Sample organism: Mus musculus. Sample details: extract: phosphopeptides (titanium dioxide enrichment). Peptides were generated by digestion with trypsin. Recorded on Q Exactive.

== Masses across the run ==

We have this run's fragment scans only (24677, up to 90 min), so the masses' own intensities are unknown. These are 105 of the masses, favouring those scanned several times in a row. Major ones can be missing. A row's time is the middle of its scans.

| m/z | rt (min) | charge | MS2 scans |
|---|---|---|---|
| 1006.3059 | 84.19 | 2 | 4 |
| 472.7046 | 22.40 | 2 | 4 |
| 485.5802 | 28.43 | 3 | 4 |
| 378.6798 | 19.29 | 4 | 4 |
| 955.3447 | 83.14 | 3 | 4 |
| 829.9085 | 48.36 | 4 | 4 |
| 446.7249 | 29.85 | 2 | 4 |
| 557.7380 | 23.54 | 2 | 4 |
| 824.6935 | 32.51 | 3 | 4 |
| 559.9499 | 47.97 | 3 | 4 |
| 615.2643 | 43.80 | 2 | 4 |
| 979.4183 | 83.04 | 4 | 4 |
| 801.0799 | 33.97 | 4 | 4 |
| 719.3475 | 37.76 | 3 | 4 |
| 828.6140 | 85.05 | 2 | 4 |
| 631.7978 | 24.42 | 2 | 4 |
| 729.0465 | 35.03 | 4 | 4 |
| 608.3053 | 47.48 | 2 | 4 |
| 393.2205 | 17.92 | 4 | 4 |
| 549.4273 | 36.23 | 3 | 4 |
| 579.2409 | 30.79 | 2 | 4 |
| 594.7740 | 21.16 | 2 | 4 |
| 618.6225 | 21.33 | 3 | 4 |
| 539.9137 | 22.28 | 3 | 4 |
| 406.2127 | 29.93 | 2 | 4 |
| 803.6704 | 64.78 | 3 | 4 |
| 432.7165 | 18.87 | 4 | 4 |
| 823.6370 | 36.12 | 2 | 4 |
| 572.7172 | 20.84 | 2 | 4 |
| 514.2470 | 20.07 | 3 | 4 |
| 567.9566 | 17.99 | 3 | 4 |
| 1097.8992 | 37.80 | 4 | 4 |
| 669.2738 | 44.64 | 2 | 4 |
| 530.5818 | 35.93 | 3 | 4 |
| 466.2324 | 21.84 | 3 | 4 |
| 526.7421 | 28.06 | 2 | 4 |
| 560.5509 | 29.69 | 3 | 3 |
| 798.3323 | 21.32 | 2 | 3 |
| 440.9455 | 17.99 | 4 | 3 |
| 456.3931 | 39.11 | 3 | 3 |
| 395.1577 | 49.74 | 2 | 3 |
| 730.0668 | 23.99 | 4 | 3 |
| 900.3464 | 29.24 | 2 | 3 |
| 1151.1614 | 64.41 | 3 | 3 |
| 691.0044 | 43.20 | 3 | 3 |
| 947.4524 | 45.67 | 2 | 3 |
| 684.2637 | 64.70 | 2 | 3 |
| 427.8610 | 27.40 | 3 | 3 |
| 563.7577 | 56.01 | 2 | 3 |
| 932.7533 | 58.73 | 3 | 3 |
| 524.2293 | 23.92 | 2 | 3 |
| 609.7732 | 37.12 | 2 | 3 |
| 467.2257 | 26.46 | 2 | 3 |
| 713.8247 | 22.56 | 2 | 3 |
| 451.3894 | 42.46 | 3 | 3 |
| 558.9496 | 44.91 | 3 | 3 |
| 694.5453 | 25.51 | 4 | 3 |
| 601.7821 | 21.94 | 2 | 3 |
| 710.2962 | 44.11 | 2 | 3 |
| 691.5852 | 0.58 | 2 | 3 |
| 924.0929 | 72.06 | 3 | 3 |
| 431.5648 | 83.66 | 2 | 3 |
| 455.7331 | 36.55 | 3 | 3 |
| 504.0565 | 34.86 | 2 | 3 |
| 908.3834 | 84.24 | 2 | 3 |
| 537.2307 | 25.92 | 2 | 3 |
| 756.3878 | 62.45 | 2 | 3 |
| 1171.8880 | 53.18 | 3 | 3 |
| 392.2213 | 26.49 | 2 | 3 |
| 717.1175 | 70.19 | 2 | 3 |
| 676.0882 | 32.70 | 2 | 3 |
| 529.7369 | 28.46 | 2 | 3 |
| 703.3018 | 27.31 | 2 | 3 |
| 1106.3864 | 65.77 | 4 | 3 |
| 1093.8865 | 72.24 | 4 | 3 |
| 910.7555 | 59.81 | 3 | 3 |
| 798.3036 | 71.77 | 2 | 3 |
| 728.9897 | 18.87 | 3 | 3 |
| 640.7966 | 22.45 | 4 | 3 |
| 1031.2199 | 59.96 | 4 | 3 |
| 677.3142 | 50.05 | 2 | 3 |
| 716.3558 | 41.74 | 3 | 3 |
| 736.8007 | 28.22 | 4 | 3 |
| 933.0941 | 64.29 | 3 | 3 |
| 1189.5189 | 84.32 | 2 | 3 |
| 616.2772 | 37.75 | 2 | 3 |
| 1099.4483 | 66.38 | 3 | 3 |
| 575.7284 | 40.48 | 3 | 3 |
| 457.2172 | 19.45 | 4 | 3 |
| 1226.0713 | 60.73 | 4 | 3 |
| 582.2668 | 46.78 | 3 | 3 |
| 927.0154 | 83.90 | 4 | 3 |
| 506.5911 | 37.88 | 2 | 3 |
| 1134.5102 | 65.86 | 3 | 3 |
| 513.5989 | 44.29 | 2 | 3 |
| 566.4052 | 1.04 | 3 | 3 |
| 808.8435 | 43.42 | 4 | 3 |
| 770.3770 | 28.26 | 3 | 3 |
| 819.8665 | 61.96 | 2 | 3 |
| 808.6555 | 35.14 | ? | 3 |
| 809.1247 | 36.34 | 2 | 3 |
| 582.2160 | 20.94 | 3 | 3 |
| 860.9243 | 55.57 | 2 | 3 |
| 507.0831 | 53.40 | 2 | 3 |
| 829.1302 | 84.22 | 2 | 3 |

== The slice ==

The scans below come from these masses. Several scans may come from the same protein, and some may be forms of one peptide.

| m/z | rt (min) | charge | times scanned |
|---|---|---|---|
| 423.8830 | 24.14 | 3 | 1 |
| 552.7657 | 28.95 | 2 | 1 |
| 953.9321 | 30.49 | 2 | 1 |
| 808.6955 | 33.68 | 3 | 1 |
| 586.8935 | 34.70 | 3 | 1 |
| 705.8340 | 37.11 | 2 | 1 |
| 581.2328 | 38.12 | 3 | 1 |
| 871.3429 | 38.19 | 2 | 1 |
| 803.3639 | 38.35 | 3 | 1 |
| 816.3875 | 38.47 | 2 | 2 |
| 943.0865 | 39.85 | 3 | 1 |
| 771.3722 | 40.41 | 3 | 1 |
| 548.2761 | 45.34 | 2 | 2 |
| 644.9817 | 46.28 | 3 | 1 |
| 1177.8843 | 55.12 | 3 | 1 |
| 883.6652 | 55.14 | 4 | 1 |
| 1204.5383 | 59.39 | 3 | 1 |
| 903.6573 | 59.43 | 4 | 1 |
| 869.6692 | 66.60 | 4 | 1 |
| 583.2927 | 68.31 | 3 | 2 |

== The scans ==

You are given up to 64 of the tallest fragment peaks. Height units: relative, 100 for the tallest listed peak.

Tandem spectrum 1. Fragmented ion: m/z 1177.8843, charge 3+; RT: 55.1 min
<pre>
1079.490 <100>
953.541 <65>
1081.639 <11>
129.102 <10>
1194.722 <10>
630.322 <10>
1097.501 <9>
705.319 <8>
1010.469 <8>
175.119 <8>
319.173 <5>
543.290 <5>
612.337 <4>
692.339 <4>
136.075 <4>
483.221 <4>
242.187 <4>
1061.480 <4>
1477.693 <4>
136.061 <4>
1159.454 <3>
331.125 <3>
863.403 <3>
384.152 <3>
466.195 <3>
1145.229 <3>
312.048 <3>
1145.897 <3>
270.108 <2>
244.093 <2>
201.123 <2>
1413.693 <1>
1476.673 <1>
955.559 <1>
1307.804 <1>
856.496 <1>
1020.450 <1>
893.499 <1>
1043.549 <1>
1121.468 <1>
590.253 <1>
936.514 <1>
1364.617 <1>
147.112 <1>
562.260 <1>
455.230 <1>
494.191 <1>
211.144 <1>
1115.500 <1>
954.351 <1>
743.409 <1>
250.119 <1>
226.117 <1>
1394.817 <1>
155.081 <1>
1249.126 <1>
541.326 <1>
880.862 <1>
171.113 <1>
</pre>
First choice: ISENYSDKS[Phospho]DVENADESSSSILKPLISPAAER
Probability correct: 0.35
Not ruled out: ISENYSDKSDVENADES[Phospho]SSSILKPLISPAAER [0.20]; ISENYSDKSDVENADESS[Phospho]SSILKPLISPAAER [0.15]; ISENYSDKSDVENADESSS[Phospho]SILKPLISPAAER [0.15]
Positional isomers that this scan does not fully resolve.
Source protein: Electrogenic sodium bicarbonate cotransporter 1 (Slc4a4, O88343), if the peptide is right
Peak assignments under the best match: 953.541: y9 | 1081.639: y10 | 1194.722: y11 | 630.322: y6 | 175.119: y1 | 543.290: y5 | 136.075: immonium Y | 331.125: int(SEN) | 1145.229: prec-H3PO4(3+) | 201.123: b2 | 1307.804: y12 | 856.496: y8 | 1121.468: b10-H3PO4 | 590.253: b5-NH3 | 936.514: y9-NH3 | 494.191: int(SENY) | 743.409: y7 | 1249.126: y24-H3PO4(2+) | 541.326: y10(2+)

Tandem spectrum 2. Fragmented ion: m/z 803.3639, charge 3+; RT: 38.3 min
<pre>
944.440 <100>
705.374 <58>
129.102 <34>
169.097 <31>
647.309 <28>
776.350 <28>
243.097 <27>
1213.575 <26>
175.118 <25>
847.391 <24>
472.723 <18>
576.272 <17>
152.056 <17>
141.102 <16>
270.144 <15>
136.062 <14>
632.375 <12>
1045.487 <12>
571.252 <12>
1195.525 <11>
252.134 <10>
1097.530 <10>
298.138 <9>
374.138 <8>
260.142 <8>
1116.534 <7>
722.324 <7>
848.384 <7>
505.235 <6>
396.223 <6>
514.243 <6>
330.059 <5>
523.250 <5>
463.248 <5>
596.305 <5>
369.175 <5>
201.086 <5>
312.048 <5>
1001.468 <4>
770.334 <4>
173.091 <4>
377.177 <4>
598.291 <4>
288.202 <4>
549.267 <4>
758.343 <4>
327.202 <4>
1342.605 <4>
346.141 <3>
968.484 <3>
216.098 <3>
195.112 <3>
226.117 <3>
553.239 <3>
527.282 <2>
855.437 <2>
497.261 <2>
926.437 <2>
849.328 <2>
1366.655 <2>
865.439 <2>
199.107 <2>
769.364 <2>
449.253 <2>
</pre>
First choice: [Acetyl]-AEMKS[Phospho]PTKAEPATPAEAAQSDR
Probability correct: 0.95
Source protein: Myb-binding protein 1A (Mybbp1a, Q7TPV4)
Peak assignments: 944.440: y9 | 169.097: int(PA) | 647.309: y6 | 776.350: y7 | 243.097: b2 | 1213.575: y12 | 175.118: y1 | 847.391: y8 | 472.723: y9(2+) | 576.272: y5 | 141.102: int(PA-CO) | 270.144: int(PAT) | 1045.487: y10 | 571.252: b5-H3PO4 | 252.134: int(PAT-H2O) | 1097.530: b10-H3PO4 | 298.138: int(AEP) | 374.138: b3 | 260.142: int(MK) | 1116.534: y11 | 505.235: y4 | 514.243: y10-H2O(2+) | 523.250: y10(2+) | 369.175: int(AEPA) | 201.086: int(AE) | 173.091: int(AT) | 377.177: y3 | 598.291: y12-H2O(2+) | 549.267: b10-H3PO4(2+) | 758.343: y7-H2O | 327.202: int(PTK) | 1342.605: y13 | 346.141: a3 | 968.484: b9-H3PO4 | 216.098: int(QS) | 527.282: int(PTKAE) | 926.437: y9-H2O | 849.328: b7-H2O | 1366.655: b13-H3PO4 | 199.107: int(PT)

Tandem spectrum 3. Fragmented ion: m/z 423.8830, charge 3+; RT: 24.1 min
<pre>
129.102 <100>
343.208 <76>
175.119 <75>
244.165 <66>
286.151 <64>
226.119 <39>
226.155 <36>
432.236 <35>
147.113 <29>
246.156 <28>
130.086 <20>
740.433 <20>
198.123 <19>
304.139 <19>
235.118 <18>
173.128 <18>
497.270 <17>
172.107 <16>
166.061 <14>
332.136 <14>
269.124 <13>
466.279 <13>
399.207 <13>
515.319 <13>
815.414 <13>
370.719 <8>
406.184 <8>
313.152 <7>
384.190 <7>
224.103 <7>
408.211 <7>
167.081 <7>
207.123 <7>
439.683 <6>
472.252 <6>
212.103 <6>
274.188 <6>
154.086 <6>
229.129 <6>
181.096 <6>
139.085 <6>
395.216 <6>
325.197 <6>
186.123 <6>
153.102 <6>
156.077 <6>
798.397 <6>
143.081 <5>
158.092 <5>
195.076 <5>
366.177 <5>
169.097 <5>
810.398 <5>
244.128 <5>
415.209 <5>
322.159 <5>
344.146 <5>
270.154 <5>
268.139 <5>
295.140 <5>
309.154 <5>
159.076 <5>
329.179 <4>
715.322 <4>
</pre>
First choice: KS[Phospho]PHPQSALPK
Probability correct: 0.95
Source protein: Myb-binding protein 1A (Mybbp1a, Q7TPV4)
Peak assignments: 129.102: y1-H2O | 244.165: y2 | 226.155: y2-H2O | 432.236: b4-H3PO4 | 147.113: y1 | 130.086: y1-NH3 | 740.433: y7 | 198.123: b2-H3PO4 | 497.270: int(PQSAL) | 515.319: y5 | 815.414: b8-H3PO4 | 370.719: y7(2+) | 313.152: int(PQS) | 384.190: int(PQSA) | 408.211: b8-H3PO4(2+) | 295.140: int(PQS-H2O) | 329.179: b6-H3PO4(2+)

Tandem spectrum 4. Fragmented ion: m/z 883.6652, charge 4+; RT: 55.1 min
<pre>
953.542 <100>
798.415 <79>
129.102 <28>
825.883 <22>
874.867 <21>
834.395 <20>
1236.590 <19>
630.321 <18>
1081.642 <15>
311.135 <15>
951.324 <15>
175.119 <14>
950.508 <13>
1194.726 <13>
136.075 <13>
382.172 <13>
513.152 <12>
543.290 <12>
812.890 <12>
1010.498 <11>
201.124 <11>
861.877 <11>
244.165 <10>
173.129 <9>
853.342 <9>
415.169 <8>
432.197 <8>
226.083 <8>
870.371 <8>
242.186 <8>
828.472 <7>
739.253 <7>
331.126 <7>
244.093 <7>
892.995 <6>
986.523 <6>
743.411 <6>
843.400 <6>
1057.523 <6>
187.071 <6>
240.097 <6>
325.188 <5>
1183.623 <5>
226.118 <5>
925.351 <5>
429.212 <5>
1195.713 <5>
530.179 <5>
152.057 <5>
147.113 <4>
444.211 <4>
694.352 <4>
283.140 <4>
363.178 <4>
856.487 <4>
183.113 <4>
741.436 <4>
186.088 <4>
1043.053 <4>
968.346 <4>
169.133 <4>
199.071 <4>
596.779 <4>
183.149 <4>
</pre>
First choice: ISENYSDKS[Phospho]DVENADESSSSILKPLISPAAER
Probability correct: 0.40
Not ruled out: ISENYS[Phospho]DKSDVENADESSSSILKPLISPAAER [0.40]; ISENY[Phospho]SDKSDVENADESSSSILKPLISPAAER [0.10]
Positional isomers that this scan does not fully resolve.
Source protein: Electrogenic sodium bicarbonate cotransporter 1 (Slc4a4, O88343)
Peak assignments under the best match: 953.542: y9 | 630.321: y6 | 1081.642: y10 | 175.119: y1 | 950.508: y18(2+) | 1194.726: y11 | 136.075: immonium Y | 543.290: y5 | 201.124: b2 | 173.129: a2 | 828.472: y16(2+) | 331.126: int(SEN) | 892.995: y17(2+) | 743.411: y7 | 429.212: y4-NH3 | 444.211: b4 | 856.487: y8 | 183.113: b2-H2O | 741.436: y14(2+) | 1043.053: y20(2+)

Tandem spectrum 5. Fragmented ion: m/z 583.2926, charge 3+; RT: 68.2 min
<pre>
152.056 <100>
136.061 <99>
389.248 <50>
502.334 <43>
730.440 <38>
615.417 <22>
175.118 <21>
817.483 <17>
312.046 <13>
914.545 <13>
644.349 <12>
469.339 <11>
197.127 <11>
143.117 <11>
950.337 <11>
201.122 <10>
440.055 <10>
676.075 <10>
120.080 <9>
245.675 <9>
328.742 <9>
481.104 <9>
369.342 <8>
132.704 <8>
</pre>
First choice: GNAS[Phospho]PVLDPSDLILTR
Probability correct: 0.90
Source protein: GPN-loop GTPase 1 (Gpn1, Q8VCE2)
Peak assignments: 389.248: y3 | 502.334: y4 | 730.440: y6 | 615.417: y5 | 175.118: y1 | 817.483: y7 | 914.545: y8

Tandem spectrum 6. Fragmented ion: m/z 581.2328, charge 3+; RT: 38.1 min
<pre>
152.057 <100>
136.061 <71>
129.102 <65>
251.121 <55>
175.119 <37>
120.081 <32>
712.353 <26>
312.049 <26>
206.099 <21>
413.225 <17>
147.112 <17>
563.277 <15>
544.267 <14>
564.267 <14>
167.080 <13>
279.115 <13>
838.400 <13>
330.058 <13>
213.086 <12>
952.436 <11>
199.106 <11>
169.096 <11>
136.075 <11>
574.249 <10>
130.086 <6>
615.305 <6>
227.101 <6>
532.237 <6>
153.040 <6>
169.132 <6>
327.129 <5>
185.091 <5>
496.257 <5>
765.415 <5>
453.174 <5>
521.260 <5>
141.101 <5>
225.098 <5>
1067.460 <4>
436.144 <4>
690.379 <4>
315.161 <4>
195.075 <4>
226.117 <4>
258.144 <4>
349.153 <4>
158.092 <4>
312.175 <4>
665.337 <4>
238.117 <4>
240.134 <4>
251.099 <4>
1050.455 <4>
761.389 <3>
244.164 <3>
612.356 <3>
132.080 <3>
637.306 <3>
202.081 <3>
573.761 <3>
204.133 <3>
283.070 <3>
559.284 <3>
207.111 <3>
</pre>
First choice: MFSNPDNGS[Phospho]PAMTHR
Probability correct: 0.99
Source protein: Electrogenic sodium bicarbonate cotransporter 1 (Slc4a4, O88343)
Peak assignments: 251.121: a2 | 175.119: y1 | 120.081: immonium F | 712.353: y6 | 413.225: y3 | 544.267: y4 | 279.115: b2 | 838.400: y8-H3PO4 | 952.436: y9-H3PO4 | 615.305: y5 | 327.129: int(NPD) | 1067.460: y10-H3PO4 | 158.092: y1-NH3 | 312.175: y2

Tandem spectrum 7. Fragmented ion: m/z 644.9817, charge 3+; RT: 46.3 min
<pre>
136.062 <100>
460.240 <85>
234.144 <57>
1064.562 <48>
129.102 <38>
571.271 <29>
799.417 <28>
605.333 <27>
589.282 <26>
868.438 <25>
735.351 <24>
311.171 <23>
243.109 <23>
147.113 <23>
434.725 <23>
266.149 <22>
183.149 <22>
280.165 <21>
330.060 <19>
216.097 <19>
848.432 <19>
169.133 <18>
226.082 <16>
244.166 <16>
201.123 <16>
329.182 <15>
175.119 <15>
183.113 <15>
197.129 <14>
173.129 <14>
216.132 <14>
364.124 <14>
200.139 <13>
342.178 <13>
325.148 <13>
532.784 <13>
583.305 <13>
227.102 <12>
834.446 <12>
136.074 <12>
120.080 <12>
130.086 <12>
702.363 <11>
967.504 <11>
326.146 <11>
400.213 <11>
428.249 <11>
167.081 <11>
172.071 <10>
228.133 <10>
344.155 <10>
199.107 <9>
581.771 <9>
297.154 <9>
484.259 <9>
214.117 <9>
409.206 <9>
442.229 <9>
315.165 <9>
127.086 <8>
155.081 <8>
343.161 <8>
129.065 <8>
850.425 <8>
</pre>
First choice: LSQVNGATPVS[Phospho]PIEPESK
Probability correct: 0.95
Source protein: Myb-binding protein 1A (Mybbp1a, Q7TPV4)
Peak assignments: 460.240: y4 | 234.144: y2 | 1064.562: y10-H3PO4 | 129.102: y1-H2O | 571.271: y5-H2O | 799.417: y7 | 589.282: y5 | 311.171: b3-H2O | 243.109: int(NGA) | 147.113: y1 | 434.725: y8-H3PO4(2+) | 216.097: int(SQ) | 169.133: int(PV-CO) | 201.123: b2 | 329.182: b3 | 183.113: b2-H2O | 197.129: int(PV) | 173.129: a2 | 216.132: y2-H2O | 364.124: int(PVS[Phospho]) | 200.139: int(QV-CO) | 342.178: int(QVN) | 532.784: y10-H3PO4(2+) | 583.305: y11-H3PO4(2+) | 227.102: int(EP) | 130.086: y1-NH3 | 702.363: y6 | 400.213: y7(2+) | 428.249: b4 | 172.071: int(NG) | 228.133: int(QV) | 344.155: int(NGAT) | 199.107: int(TP) | 581.771: y10(2+) | 297.154: int(SQV-H2O) | 484.259: y9-H3PO4(2+) | 214.117: int(VN) | 442.229: y4-H2O | 315.165: int(SQV) | 129.065: int(GA)

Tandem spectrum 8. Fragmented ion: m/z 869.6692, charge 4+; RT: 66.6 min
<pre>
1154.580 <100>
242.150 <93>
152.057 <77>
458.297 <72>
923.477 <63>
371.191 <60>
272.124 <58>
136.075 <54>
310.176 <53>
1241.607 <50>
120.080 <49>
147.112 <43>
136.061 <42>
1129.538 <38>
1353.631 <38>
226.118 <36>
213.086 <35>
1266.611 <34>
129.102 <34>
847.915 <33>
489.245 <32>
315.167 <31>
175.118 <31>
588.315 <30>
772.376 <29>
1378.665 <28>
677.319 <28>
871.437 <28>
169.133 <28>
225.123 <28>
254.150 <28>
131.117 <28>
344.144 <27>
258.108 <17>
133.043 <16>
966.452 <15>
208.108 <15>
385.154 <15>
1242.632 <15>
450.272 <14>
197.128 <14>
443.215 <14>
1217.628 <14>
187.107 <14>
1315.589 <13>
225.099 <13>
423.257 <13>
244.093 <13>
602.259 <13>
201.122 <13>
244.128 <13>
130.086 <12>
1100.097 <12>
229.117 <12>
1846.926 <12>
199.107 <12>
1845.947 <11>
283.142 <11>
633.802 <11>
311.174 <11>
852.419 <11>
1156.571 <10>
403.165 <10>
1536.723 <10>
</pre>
First choice: LQELC[Carbamidomethyl]APDSS[Phospho]PPGVVPVLSAHSPSVGSEYFIR
Probability correct: 0.75
Not ruled out: LQELC[Carbamidomethyl]APDS[Phospho]SPPGVVPVLSAHSPSVGSEYFIR [0.15]
Positional isomers that this scan does not fully resolve.
Source protein: Serine/threonine-protein kinase LMTK1 (Aatk, Q80YE4)
Peak assignments under the best match: 1154.580: y10 | 242.150: b2 | 923.477: y17(2+) | 371.191: b3 | 272.124: int(SPS) | 136.075: immonium Y | 1241.607: y11 | 120.080: immonium F | 226.118: int(SVG-H2O) | 1266.611: y24-NH3(2+) | 175.118: y1 | 1378.665: y12 | 871.437: y7 | 225.123: b2-NH3 | 254.150: int(PGV) | 133.043: immonium C(cam) | 385.154: int(ELC[Carbamidomethyl]-H2O) | 450.272: int(PPGVV) | 244.128: int(SVG) | 1845.947: y17 | 403.165: int(ELC[Carbamidomethyl]) | 1536.723: y14

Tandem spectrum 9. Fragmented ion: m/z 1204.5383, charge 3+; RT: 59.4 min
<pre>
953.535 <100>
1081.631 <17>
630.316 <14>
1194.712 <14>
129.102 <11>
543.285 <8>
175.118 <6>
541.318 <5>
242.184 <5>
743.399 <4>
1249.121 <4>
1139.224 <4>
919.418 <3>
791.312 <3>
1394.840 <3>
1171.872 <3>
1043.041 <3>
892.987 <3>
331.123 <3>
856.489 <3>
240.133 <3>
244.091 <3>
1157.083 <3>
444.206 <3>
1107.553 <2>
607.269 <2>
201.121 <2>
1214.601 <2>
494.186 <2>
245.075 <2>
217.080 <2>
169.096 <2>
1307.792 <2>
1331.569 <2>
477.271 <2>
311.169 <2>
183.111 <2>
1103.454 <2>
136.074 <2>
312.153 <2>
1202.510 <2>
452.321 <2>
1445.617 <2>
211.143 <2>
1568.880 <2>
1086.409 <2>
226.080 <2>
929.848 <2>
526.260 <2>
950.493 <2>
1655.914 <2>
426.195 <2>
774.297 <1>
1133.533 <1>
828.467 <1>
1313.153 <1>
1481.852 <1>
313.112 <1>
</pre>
First choice: ISENYS[Phospho]DKS[Phospho]DVENADESSSSILKPLISPAAER
Probability correct: 0.98
Source protein: Electrogenic sodium bicarbonate cotransporter 1 (Slc4a4, O88343)
Peak assignments: 953.535: y9 | 1081.631: y10 | 630.316: y6 | 1194.712: y11 | 543.285: y5 | 175.118: y1 | 541.318: y10(2+) | 242.184: int(LK) | 743.399: y7 | 1249.121: y24-H3PO4(2+) | 919.418: b8-H3PO4 | 791.312: b7-H3PO4 | 1394.840: y13 | 1171.872: prec-H3PO4(3+) | 1043.041: y20(2+) | 892.987: y17(2+) | 331.123: int(SEN) | 856.489: y8 | 240.133: int(PAA) | 244.091: int(EN) | 1157.083: y22(2+) | 444.206: b4 | 1107.553: y21(2+) | 607.269: b5 | 201.121: b2 | 1214.601: y23(2+) | 494.186: int(SENY) | 245.075: int(DE) | 217.080: int(SE) | 169.096: int(PA) | 1307.792: y12 | 477.271: y9(2+) | 183.111: b2-H2O | 136.074: immonium Y | 312.153: b3-H2O | 452.321: int(ILKP) | 211.143: int(PL) | 1568.880: y15 | 1086.409: b9-H3PO4 | 226.080: int(EN-H2O) | 929.848: b16-H3PO4(2+) | 526.260: y5-NH3 | 950.493: y18(2+) | 1655.914: y16 | 426.195: b4-H2O | 828.467: y16(2+) | 1313.153: y25-H3PO4(2+) | 1481.852: y14 | 313.112: int(SEN-H2O)

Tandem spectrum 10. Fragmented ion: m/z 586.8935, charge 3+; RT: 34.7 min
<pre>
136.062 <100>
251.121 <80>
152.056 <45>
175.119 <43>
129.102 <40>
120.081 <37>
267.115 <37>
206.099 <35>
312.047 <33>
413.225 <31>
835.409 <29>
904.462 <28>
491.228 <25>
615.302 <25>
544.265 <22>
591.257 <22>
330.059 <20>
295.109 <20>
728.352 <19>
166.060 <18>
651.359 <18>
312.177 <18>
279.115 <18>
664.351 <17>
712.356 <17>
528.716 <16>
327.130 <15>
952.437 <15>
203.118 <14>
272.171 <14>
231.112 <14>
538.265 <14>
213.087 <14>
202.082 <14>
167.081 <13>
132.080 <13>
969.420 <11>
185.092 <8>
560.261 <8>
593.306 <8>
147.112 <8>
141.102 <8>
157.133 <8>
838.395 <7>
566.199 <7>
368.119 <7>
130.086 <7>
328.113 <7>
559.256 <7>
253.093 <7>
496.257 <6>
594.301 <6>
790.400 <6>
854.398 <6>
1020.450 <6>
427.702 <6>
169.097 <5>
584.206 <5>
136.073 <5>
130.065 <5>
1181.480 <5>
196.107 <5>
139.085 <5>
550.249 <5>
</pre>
First choice: MFSNPDNGS[Phospho]PAM[Oxidation]THR at M+1
Probability correct: 0.25
Not ruled out: MFS[Phospho]NPDN[Deamidated]GSPAM[Oxidation]THR [0.15]; MFS[Phospho]N[Deamidated]PDNGSPAM[Oxidation]THR [0.10]
Source protein: Electrogenic sodium bicarbonate cotransporter 1 (Slc4a4, O88343), if the peptide is right
Peak assignments under the best match: 251.121: a2 | 175.119: y1 | 120.081: immonium F | 413.225: y3 | 728.352: y6 | 312.177: y2 | 279.115: b2 | 664.351: y6-CH4SO | 327.130: int(NPD) | 560.261: y4 | 854.398: y8-H3PO4 | 427.702: y8-H3PO4(2+)

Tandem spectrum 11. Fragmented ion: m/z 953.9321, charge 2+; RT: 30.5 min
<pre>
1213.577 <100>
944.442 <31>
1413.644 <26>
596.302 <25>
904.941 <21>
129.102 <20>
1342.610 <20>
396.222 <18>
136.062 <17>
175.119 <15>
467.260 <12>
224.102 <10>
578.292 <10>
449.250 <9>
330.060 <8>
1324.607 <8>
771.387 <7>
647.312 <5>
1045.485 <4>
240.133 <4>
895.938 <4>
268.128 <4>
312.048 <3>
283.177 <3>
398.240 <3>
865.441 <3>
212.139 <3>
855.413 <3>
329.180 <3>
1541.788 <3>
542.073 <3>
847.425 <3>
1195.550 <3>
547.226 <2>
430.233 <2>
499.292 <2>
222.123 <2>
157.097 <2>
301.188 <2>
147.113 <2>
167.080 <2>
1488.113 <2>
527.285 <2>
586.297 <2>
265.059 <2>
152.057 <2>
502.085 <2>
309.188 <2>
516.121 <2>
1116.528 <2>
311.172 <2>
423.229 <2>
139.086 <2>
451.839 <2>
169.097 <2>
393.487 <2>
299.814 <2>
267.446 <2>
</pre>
Against scan 2, this peptide measures about 501.22 Da lighter. The peaks in common include that scan's y1, y6, y9, y10, y11, y12 and y13.
First choice: S[Phospho]PTKAEPATPAEAAQSDR
Probability correct: 0.98
Source protein: Myb-binding protein 1A (Mybbp1a, Q7TPV4)
Peak assignments: 1213.577: y12 | 944.442: y9 | 1413.644: y14 | 596.302: b6-H3PO4 | 904.941: prec-H3PO4(2+) | 1342.610: y13 | 396.222: b4-H3PO4 | 175.119: y1 | 467.260: b5-H3PO4 | 1324.607: y13-H2O | 771.387: y15(2+) | 647.312: y6 | 1045.485: y10 | 268.128: b3-H3PO4 | 283.177: int(TKA-H2O) | 398.240: int(PTKA) | 865.441: b9-H3PO4 | 329.180: int(KAE) | 1195.550: y12-H2O | 547.226: b5-H2O | 301.188: int(TKA) | 167.080: b2-H3PO4 | 527.285: int(PTKAE) | 265.059: b2 | 1116.528: y11 | 311.172: int(KAE-H2O) | 169.097: int(PA)

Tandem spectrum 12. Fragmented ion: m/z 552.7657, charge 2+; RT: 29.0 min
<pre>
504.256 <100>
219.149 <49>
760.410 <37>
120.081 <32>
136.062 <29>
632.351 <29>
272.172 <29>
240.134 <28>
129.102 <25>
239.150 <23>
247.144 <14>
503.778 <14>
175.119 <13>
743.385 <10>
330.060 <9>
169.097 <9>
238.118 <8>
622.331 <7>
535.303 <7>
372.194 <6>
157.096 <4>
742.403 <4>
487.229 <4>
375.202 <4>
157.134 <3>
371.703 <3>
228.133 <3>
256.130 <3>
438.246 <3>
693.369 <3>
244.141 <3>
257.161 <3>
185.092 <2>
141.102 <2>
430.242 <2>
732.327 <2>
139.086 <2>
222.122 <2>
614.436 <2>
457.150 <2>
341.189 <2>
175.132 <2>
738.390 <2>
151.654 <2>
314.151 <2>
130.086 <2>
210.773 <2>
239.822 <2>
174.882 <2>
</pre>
First choice: not identified

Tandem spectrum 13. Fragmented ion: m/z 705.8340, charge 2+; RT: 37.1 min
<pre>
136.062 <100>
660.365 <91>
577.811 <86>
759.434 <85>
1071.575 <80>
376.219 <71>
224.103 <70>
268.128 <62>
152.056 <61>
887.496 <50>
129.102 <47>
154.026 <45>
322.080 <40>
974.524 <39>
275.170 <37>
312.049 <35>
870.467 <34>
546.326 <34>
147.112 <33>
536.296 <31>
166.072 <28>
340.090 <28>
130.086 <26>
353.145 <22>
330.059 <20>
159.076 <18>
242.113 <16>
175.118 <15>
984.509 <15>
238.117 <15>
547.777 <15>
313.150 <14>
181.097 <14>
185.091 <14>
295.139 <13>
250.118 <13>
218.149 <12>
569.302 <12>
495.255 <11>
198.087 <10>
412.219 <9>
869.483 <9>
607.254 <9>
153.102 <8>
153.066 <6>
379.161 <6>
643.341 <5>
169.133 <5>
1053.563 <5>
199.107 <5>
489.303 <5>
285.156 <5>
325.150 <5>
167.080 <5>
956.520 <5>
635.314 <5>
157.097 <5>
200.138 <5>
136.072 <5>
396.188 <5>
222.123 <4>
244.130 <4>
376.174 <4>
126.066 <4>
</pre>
First choice: AST[Phospho]PSQVNGITGAK
Probability correct: 0.98
Source protein: Myb-binding protein 1A (Mybbp1a, Q7TPV4)
Peak assignments: 660.365: y7 | 577.811: y12-H3PO4(2+) | 759.434: y8 | 1071.575: y11 | 376.219: y4 | 887.496: y9 | 129.102: y1-H2O | 322.080: b3-H2O | 974.524: y10 | 275.170: y3 | 870.467: y9-NH3 | 546.326: y6 | 147.112: y1 | 536.296: y11(2+) | 340.090: b3 | 130.086: y1-NH3 | 159.076: b2 | 242.113: b3-H3PO4 | 313.150: int(PSQ) | 185.091: int(PS) | 295.139: int(PSQ-H2O) | 218.149: y2 | 412.219: int(PSQV) | 869.483: y9-H2O | 643.341: y7-NH3 | 1053.563: y11-H2O | 489.303: y5 | 285.156: int(NGI) | 167.080: int(PS-H2O) | 956.520: y10-H2O | 157.097: int(PS-CO) | 200.138: y2-H2O

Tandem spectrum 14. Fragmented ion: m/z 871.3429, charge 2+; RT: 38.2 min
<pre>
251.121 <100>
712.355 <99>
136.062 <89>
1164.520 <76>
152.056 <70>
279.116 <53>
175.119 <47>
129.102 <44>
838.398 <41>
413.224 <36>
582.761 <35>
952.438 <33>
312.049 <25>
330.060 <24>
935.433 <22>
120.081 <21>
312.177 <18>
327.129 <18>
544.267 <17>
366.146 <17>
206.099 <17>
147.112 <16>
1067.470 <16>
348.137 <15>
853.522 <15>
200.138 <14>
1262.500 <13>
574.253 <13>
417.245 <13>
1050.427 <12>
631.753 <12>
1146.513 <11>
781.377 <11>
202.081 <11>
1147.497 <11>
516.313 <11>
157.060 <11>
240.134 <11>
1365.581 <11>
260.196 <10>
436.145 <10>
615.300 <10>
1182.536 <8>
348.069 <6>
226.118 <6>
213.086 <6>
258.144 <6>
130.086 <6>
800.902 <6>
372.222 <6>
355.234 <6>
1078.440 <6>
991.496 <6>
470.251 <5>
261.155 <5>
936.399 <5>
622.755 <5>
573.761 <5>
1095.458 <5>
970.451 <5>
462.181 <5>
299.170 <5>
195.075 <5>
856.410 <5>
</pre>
The same neutral mass as scan 6, in a different charge state and at about the same time. Shared peaks include scan 6's b2, y1, y2, y3, y4, y5 and y6.
First choice: MFSNPDNGS[Phospho]PAMTHR
Probability correct: 0.99
Source protein: Electrogenic sodium bicarbonate cotransporter 1 (Slc4a4, O88343)
Peak assignments: 251.121: a2 | 712.355: y6 | 1164.520: y11-H3PO4 | 279.116: b2 | 175.119: y1 | 838.398: y8-H3PO4 | 413.224: y3 | 582.761: y11-H3PO4(2+) | 952.438: y9-H3PO4 | 120.081: immonium F | 312.177: y2 | 327.129: int(NPD) | 544.267: y4 | 366.146: b3 | 1067.470: y10-H3PO4 | 348.137: b3-H2O | 1262.500: y11 | 1050.427: y9 | 631.753: y11(2+) | 781.377: y7-H3PO4 | 202.081: int(SN) | 1365.581: y13-H3PO4 | 615.300: y5 | 213.086: int(PD) | 622.755: y11-H2O(2+) | 462.181: b4-H2O

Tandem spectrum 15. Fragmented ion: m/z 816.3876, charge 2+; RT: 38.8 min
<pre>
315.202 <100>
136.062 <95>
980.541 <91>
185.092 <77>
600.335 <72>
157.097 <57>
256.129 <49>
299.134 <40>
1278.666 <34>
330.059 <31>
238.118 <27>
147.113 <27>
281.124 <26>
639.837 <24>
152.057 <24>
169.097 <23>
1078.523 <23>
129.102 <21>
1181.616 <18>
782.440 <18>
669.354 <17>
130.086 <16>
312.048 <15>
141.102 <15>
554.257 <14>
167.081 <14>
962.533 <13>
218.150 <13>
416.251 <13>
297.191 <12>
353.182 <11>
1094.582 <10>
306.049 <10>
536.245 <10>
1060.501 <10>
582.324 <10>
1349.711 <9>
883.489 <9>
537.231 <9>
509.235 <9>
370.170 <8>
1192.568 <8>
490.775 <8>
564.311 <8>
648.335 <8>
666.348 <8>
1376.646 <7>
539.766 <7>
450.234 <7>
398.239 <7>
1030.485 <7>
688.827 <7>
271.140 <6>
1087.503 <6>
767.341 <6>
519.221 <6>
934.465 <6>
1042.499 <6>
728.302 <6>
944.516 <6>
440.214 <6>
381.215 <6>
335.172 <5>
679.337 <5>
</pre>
First choice: SPAPSNPTLS[Phospho]PSTPAK
Probability correct: 0.99
Source protein: Myb-binding protein 1A (Mybbp1a, Q7TPV4)
Peak assignments: 315.202: y3 | 980.541: y10-H3PO4 | 185.092: b2 | 600.335: y6 | 157.097: a2 | 256.129: b3 | 299.134: int(PSN) | 1278.666: y13-H3PO4 | 238.118: b3-H2O | 147.113: y1 | 281.124: int(PSN-H2O) | 639.837: y13-H3PO4(2+) | 169.097: int(PA) | 1078.523: y10 | 129.102: y1-H2O | 1181.616: y12-H3PO4 | 782.440: y8-H3PO4 | 669.354: y7-H3PO4 | 130.086: y1-NH3 | 141.102: int(PA-CO) | 554.257: b6 | 167.081: b2-H2O | 218.150: y2 | 416.251: y4 | 297.191: y3-H2O | 353.182: b4 | 1094.582: y11-H3PO4 | 536.245: b6-H2O | 1060.501: y10-H2O | 582.324: y6-H2O | 1349.711: y14-H3PO4 | 883.489: y9-H3PO4 | 537.231: b6-NH3 | 370.170: int(APSN) | 1192.568: y11 | 490.775: y10-H3PO4(2+) | 1376.646: y13 | 539.766: y10(2+) | 398.239: y4-H2O | 688.827: y13(2+) | 767.341: y7 | 934.465: b10-H3PO4 | 440.214: b5 | 335.172: b4-H2O

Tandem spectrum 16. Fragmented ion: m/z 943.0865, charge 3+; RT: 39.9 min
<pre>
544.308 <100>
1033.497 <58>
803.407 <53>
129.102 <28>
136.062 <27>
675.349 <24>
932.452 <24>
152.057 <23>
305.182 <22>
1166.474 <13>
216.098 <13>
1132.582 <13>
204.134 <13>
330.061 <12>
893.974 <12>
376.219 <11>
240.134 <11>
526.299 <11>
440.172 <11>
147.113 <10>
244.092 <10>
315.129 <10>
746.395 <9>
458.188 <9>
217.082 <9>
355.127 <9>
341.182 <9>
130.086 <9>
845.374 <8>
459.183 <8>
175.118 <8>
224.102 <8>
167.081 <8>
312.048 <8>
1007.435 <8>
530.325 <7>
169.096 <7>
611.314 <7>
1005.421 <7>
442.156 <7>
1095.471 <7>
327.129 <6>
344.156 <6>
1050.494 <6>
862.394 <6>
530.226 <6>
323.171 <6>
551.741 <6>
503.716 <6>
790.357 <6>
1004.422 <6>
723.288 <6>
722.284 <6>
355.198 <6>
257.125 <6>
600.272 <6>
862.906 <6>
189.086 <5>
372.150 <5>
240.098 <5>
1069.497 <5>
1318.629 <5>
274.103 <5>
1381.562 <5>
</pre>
First choice: SEGTT[Phospho]PEKNAASQQDAVTEGAMPAATGK
Probability correct: 0.80
Not ruled out: SEGT[Phospho]TPEKNAASQQDAVTEGAMPAATGK [0.15]
Positional isomers that this scan does not fully resolve.
Source protein: Myb-binding protein 1A (Mybbp1a, Q7TPV4)
Peak assignments under the best match: 544.308: y6 | 1033.497: y11 | 803.407: y9 | 129.102: y1-H2O | 675.349: y7 | 932.452: y10 | 305.182: y3 | 1166.474: b11 | 216.098: int(SQ) | 204.134: y2 | 376.219: y4 | 240.134: int(PAA) | 526.299: y6-H2O | 147.113: y1 | 244.092: int(QD) | 315.129: int(QDA) | 458.188: b5-H3PO4 | 217.082: b2 | 341.182: int(PAAT) | 130.086: y1-NH3 | 459.183: int(SQQD) | 169.096: int(PA) | 611.314: int(PEKNAA) | 344.156: int(SQQ) | 355.198: int(PEK) | 257.125: int(QQ) | 189.086: a2 | 372.150: int(QQD) | 1318.629: y14 | 274.103: b3 | 1381.562: b13

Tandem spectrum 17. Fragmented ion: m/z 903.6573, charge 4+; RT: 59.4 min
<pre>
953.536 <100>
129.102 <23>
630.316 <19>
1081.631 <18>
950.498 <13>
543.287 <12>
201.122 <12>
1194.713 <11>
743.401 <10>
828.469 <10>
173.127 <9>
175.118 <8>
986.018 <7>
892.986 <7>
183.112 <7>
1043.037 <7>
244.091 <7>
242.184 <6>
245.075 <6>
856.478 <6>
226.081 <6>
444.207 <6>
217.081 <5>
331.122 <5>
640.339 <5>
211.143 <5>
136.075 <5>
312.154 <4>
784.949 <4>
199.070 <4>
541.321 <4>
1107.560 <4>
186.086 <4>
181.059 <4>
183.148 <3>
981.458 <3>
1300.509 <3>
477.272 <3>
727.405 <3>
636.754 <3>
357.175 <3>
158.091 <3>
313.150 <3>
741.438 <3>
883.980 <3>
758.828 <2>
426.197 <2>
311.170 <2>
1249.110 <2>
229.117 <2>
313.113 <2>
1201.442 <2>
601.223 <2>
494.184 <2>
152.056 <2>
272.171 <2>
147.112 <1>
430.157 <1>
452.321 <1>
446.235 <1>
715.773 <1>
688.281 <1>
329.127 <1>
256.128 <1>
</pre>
The same neutral mass as scan 9, at another charge and at about the same time. Recurring here: scan 9's y10, y10(2+), y11, y16(2+), y17(2+), y18(2+), y20(2+) and y21(2+).
First choice: ISENYS[Phospho]DKS[Phospho]DVENADESSSSILKPLISPAAER
Probability correct: 0.75
Not ruled out: ISENY[Phospho]SDKS[Phospho]DVENADESSSSILKPLISPAAER [0.10]
Positional isomers that this scan does not fully resolve.
Source protein: Electrogenic sodium bicarbonate cotransporter 1 (Slc4a4, O88343)
Peak assignments under the best match: 953.536: y9 | 630.316: y6 | 1081.631: y10 | 950.498: y18(2+) | 543.287: y5 | 201.122: b2 | 1194.713: y11 | 743.401: y7 | 828.469: y16(2+) | 173.127: a2 | 175.118: y1 | 986.018: y19(2+) | 892.986: y17(2+) | 183.112: b2-H2O | 1043.037: y20(2+) | 244.091: int(EN) | 242.184: int(LK) | 245.075: int(DE) | 856.478: y8 | 226.081: int(EN-H2O) | 444.207: b4 | 217.081: int(SE) | 331.122: int(SEN) | 211.143: int(PL) | 136.075: immonium Y | 312.154: b3-H2O | 784.949: y15(2+) | 199.070: int(SE-H2O) | 541.321: y10(2+) | 1107.560: y21(2+) | 186.086: int(NA) | 183.148: int(PL-CO) | 1300.509: b11-H3PO4 | 477.272: y9(2+) | 158.091: y1-NH3 | 741.438: y14(2+) | 883.980: y17-H2O(2+) | 426.197: b4-H2O | 1249.110: y24-H3PO4(2+) | 229.117: int(VE) | 313.113: int(SEN-H2O) | 1201.442: b10-H3PO4 | 601.223: b10-H3PO4(2+) | 494.184: int(SENY) | 430.157: int(ENAD) | 452.321: int(ILKP) | 446.235: y4 | 256.128: int(SPA)

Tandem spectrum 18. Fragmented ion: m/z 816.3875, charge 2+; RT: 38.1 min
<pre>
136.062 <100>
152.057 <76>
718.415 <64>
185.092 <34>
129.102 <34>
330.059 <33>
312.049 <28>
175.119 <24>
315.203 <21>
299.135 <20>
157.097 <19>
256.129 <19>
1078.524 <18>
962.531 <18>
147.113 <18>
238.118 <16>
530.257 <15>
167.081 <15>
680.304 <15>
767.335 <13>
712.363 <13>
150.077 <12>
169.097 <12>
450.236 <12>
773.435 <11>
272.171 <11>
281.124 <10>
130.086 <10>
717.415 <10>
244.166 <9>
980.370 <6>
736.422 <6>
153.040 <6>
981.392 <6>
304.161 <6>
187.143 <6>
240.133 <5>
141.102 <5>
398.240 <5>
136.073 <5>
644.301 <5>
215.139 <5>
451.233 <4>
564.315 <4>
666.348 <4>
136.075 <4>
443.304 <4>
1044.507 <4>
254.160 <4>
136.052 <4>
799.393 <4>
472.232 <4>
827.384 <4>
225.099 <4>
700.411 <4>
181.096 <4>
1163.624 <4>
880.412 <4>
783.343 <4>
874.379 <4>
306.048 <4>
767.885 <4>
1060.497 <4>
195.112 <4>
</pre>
The same precursor as scan 15. A modification may sit on another residue here, which would move the fragments between the two sites. Shared peaks include that scan's b2, b3, y1, y3, y7 and y10.
First choice: SPAPSNPTLSPST[Phospho]PAK
Probability correct: 0.90
Not ruled out: SPAPSNPTLSPS[Phospho]TPAK [0.05]
Positional isomers that this scan does not fully resolve.
Source protein: Myb-binding protein 1A (Mybbp1a, Q7TPV4)
Peak assignments under the best match: 185.092: b2 | 129.102: y1-H2O | 315.203: y3 | 299.135: int(PSN) | 157.097: a2 | 256.129: b3 | 1078.524: y10 | 147.113: y1 | 238.118: b3-H2O | 167.081: b2-H2O | 680.304: y6 | 767.335: y7 | 281.124: int(PSN-H2O) | 130.086: y1-NH3 | 398.240: y4-H3PO4 | 880.412: y8 | 1060.497: y10-H2O

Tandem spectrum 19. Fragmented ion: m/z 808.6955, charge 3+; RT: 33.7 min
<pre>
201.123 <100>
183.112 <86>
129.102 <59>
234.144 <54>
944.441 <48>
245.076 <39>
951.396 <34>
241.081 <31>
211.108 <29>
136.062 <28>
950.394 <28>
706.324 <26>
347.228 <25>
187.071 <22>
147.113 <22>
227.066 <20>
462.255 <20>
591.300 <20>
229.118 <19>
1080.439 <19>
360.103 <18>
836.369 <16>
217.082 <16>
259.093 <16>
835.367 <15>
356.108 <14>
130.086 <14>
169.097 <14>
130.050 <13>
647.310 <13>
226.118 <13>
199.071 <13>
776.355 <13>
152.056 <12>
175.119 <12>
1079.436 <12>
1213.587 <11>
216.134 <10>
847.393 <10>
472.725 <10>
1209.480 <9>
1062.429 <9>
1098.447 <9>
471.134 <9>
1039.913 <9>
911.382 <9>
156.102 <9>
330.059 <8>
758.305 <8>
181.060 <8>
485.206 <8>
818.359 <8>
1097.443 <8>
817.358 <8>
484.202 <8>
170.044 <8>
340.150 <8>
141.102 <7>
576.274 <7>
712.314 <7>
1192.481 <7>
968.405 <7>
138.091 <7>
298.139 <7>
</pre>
Relative to scan 2, the neutral mass is about 15.99 Da heavier. Shared peaks include that scan's y1, y5, y6, y7, y8, y9, y9(2+) and y12.
First choice: [Acetyl]-AEM[Oxidation]KS[Phospho]PTKAEPATPAEAAQSDR
Probability correct: 0.60
Not ruled out: [Acetyl]-AEM[Oxidation]KSPTKAEPAT[Phospho]PAEAAQSDR [0.15]; [Acetyl]-AEM[Oxidation]KSPT[Phospho]KAEPATPAEAAQSDR [0.05]; AEM[Oxidation]KS[Phospho]PTK[Acetyl]AEPATPAEAAQSDR [0.05]
Positional isomers that this scan does not fully resolve.
Source protein: Myb-binding protein 1A (Mybbp1a, Q7TPV4)
Peak assignments under the best match: 944.441: y9 | 647.310: y6 | 776.355: y7 | 175.119: y1 | 1213.587: y12 | 847.393: y8 | 472.725: y9(2+) | 576.274: y5

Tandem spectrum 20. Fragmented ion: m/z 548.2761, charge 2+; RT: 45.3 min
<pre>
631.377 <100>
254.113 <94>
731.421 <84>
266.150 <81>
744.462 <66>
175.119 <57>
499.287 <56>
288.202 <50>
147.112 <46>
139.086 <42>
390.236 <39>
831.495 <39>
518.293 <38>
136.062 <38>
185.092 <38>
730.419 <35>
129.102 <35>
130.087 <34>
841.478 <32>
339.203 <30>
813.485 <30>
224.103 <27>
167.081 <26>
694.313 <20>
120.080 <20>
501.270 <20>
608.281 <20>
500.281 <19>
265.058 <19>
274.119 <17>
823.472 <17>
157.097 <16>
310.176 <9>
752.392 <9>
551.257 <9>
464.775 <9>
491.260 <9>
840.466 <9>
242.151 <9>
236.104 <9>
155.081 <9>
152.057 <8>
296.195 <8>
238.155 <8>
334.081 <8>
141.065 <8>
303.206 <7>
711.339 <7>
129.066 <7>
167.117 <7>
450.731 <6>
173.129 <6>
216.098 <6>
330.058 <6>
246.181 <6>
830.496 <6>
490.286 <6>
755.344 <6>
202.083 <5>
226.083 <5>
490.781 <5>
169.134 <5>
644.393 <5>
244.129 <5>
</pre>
First choice: S[Phospho]PSLLQSGVK
Probability correct: 0.99
Source protein: Myb-binding protein 1A (Mybbp1a, Q7TPV4)
Peak assignments: 631.377: y6 | 254.113: b3-H3PO4 | 744.462: y7 | 499.287: prec-H3PO4(2+) | 147.112: y1 | 390.236: y4 | 831.495: y8 | 518.293: y5 | 185.092: int(PS) | 129.102: y1-H2O | 130.087: y1-NH3 | 813.485: y8-H2O | 167.081: b2-H3PO4 | 501.270: y5-NH3 | 500.281: y5-H2O | 265.058: b2 | 157.097: int(GV) | 752.392: b8-H3PO4 | 464.775: y9(2+) | 242.151: int(LQ) | 334.081: b3-H2O | 303.206: y3 | 216.098: int(QS) | 246.181: y2 | 244.129: int(SGV)

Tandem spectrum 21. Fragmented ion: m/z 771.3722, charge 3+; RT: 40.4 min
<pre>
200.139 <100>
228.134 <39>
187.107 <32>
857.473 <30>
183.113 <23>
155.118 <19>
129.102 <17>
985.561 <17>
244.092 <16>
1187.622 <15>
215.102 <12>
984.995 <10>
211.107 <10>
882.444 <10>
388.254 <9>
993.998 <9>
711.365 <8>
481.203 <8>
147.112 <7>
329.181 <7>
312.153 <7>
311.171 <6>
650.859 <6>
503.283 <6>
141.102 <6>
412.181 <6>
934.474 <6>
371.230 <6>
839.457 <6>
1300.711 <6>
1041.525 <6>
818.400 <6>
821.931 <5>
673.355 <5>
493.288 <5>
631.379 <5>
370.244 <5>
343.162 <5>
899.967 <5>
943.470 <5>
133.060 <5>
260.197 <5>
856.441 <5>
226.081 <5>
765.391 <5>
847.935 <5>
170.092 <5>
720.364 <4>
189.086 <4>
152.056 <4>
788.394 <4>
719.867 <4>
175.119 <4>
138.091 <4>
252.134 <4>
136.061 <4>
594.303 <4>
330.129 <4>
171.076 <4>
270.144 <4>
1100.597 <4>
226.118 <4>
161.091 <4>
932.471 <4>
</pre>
First choice: NLTSSS[Phospho]LNDISDKPEKDQLK
Probability correct: 0.85
Not ruled out: NLTSS[Phospho]SLNDISDKPEKDQLK [0.15]
Positional isomers that this scan does not fully resolve.
Source protein: Electrogenic sodium bicarbonate cotransporter 1 (Slc4a4, O88343)
Peak assignments under the best match: 200.139: a2 | 228.134: b2 | 857.473: y7 | 129.102: y1-H2O | 985.561: y8 | 244.092: int(DQ) | 1187.622: y10 | 211.107: b2-NH3 | 388.254: y3 | 993.998: y18-H3PO4(2+) | 711.365: int(PEKDQL) | 147.112: y1 | 329.181: b3 | 312.153: b3-NH3 | 311.171: b3-H2O | 650.859: y11(2+) | 503.283: y4 | 371.230: y3-NH3 | 839.457: y7-H2O | 1300.711: y11 | 821.931: y14(2+) | 493.288: y8(2+) | 631.379: y5 | 370.244: y3-H2O | 343.162: int(LND) | 899.967: y16-H3PO4(2+) | 943.470: y17-H3PO4(2+) | 260.197: y2 | 765.391: y13(2+) | 189.086: int(TS) | 171.076: int(TS-H2O) | 1100.597: y9 | 161.091: int(TS-CO)

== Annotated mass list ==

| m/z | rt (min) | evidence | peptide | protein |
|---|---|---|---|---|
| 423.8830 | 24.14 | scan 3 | KS[Phospho]PHPQSALPK | Mybbp1a |
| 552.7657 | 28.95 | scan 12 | not assigned | - |
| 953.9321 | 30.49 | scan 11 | S[Phospho]PTKAEPATPAEAAQSDR | Mybbp1a |
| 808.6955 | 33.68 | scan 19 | [Acetyl]-AEM[Oxidation]KS[Phospho]PTKAEPATPAEAAQSDR (site uncertain) | Mybbp1a |
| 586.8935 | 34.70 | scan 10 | MFSNPDNGS[Phospho]PAM[Oxidation]THR at M+1 (only a guess) | Slc4a4, if the peptide is right |
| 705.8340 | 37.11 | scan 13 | AST[Phospho]PSQVNGITGAK | Mybbp1a |
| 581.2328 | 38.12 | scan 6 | MFSNPDNGS[Phospho]PAMTHR | Slc4a4 |
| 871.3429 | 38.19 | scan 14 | MFSNPDNGS[Phospho]PAMTHR | Slc4a4 |
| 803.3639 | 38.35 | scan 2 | [Acetyl]-AEMKS[Phospho]PTKAEPATPAEAAQSDR | Mybbp1a |
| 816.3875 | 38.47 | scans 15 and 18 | SPAPSNPTLS[Phospho]PSTPAK | Mybbp1a |
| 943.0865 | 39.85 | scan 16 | SEGTT[Phospho]PEKNAASQQDAVTEGAMPAATGK (site uncertain) | Mybbp1a |
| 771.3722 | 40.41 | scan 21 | NLTSSS[Phospho]LNDISDKPEKDQLK (site uncertain) | Slc4a4 |
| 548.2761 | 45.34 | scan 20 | S[Phospho]PSLLQSGVK | Mybbp1a |
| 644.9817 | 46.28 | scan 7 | LSQVNGATPVS[Phospho]PIEPESK | Mybbp1a |
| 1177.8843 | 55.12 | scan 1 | ISENYSDKS[Phospho]DVENADESSSSILKPLISPAAER (only a guess) | Slc4a4, if the peptide is right |
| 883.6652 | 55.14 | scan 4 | ISENYSDKS[Phospho]DVENADESSSSILKPLISPAAER (site uncertain) | Slc4a4 |
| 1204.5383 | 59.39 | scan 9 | ISENYS[Phospho]DKS[Phospho]DVENADESSSSILKPLISPAAER | Slc4a4 |
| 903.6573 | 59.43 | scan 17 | ISENYS[Phospho]DKS[Phospho]DVENADESSSSILKPLISPAAER (site uncertain) | Slc4a4 |
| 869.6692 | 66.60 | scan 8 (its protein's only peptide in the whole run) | LQELC[Carbamidomethyl]APDSS[Phospho]PPGVVPVLSAHSPSVGSEYFIR (site uncertain) | Aatk (rests on one peptide) |
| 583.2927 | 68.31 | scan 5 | GNAS[Phospho]PVLDPSDLILTR | Gpn1 |

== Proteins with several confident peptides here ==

- Scans 2, 3, 7, 11, 13, 15, 16, 18, 19 and 20: 8 peptides of Myb-binding protein 1A (Mybbp1a, Q7TPV4). These scans cover residues 2-23, 1187-1214, 1230-1259, 1270-1287, 1302-1312 and 1323-1332 of its 1344 residues.
- Scans 4, 6, 9, 14, 17 and 21: 3 peptides of Electrogenic sodium bicarbonate cotransporter 1 (Slc4a4, O88343). These scans cover residues 60-91 and 237-271 of its 1079 residues. Scans 1 and 10 may belong here too.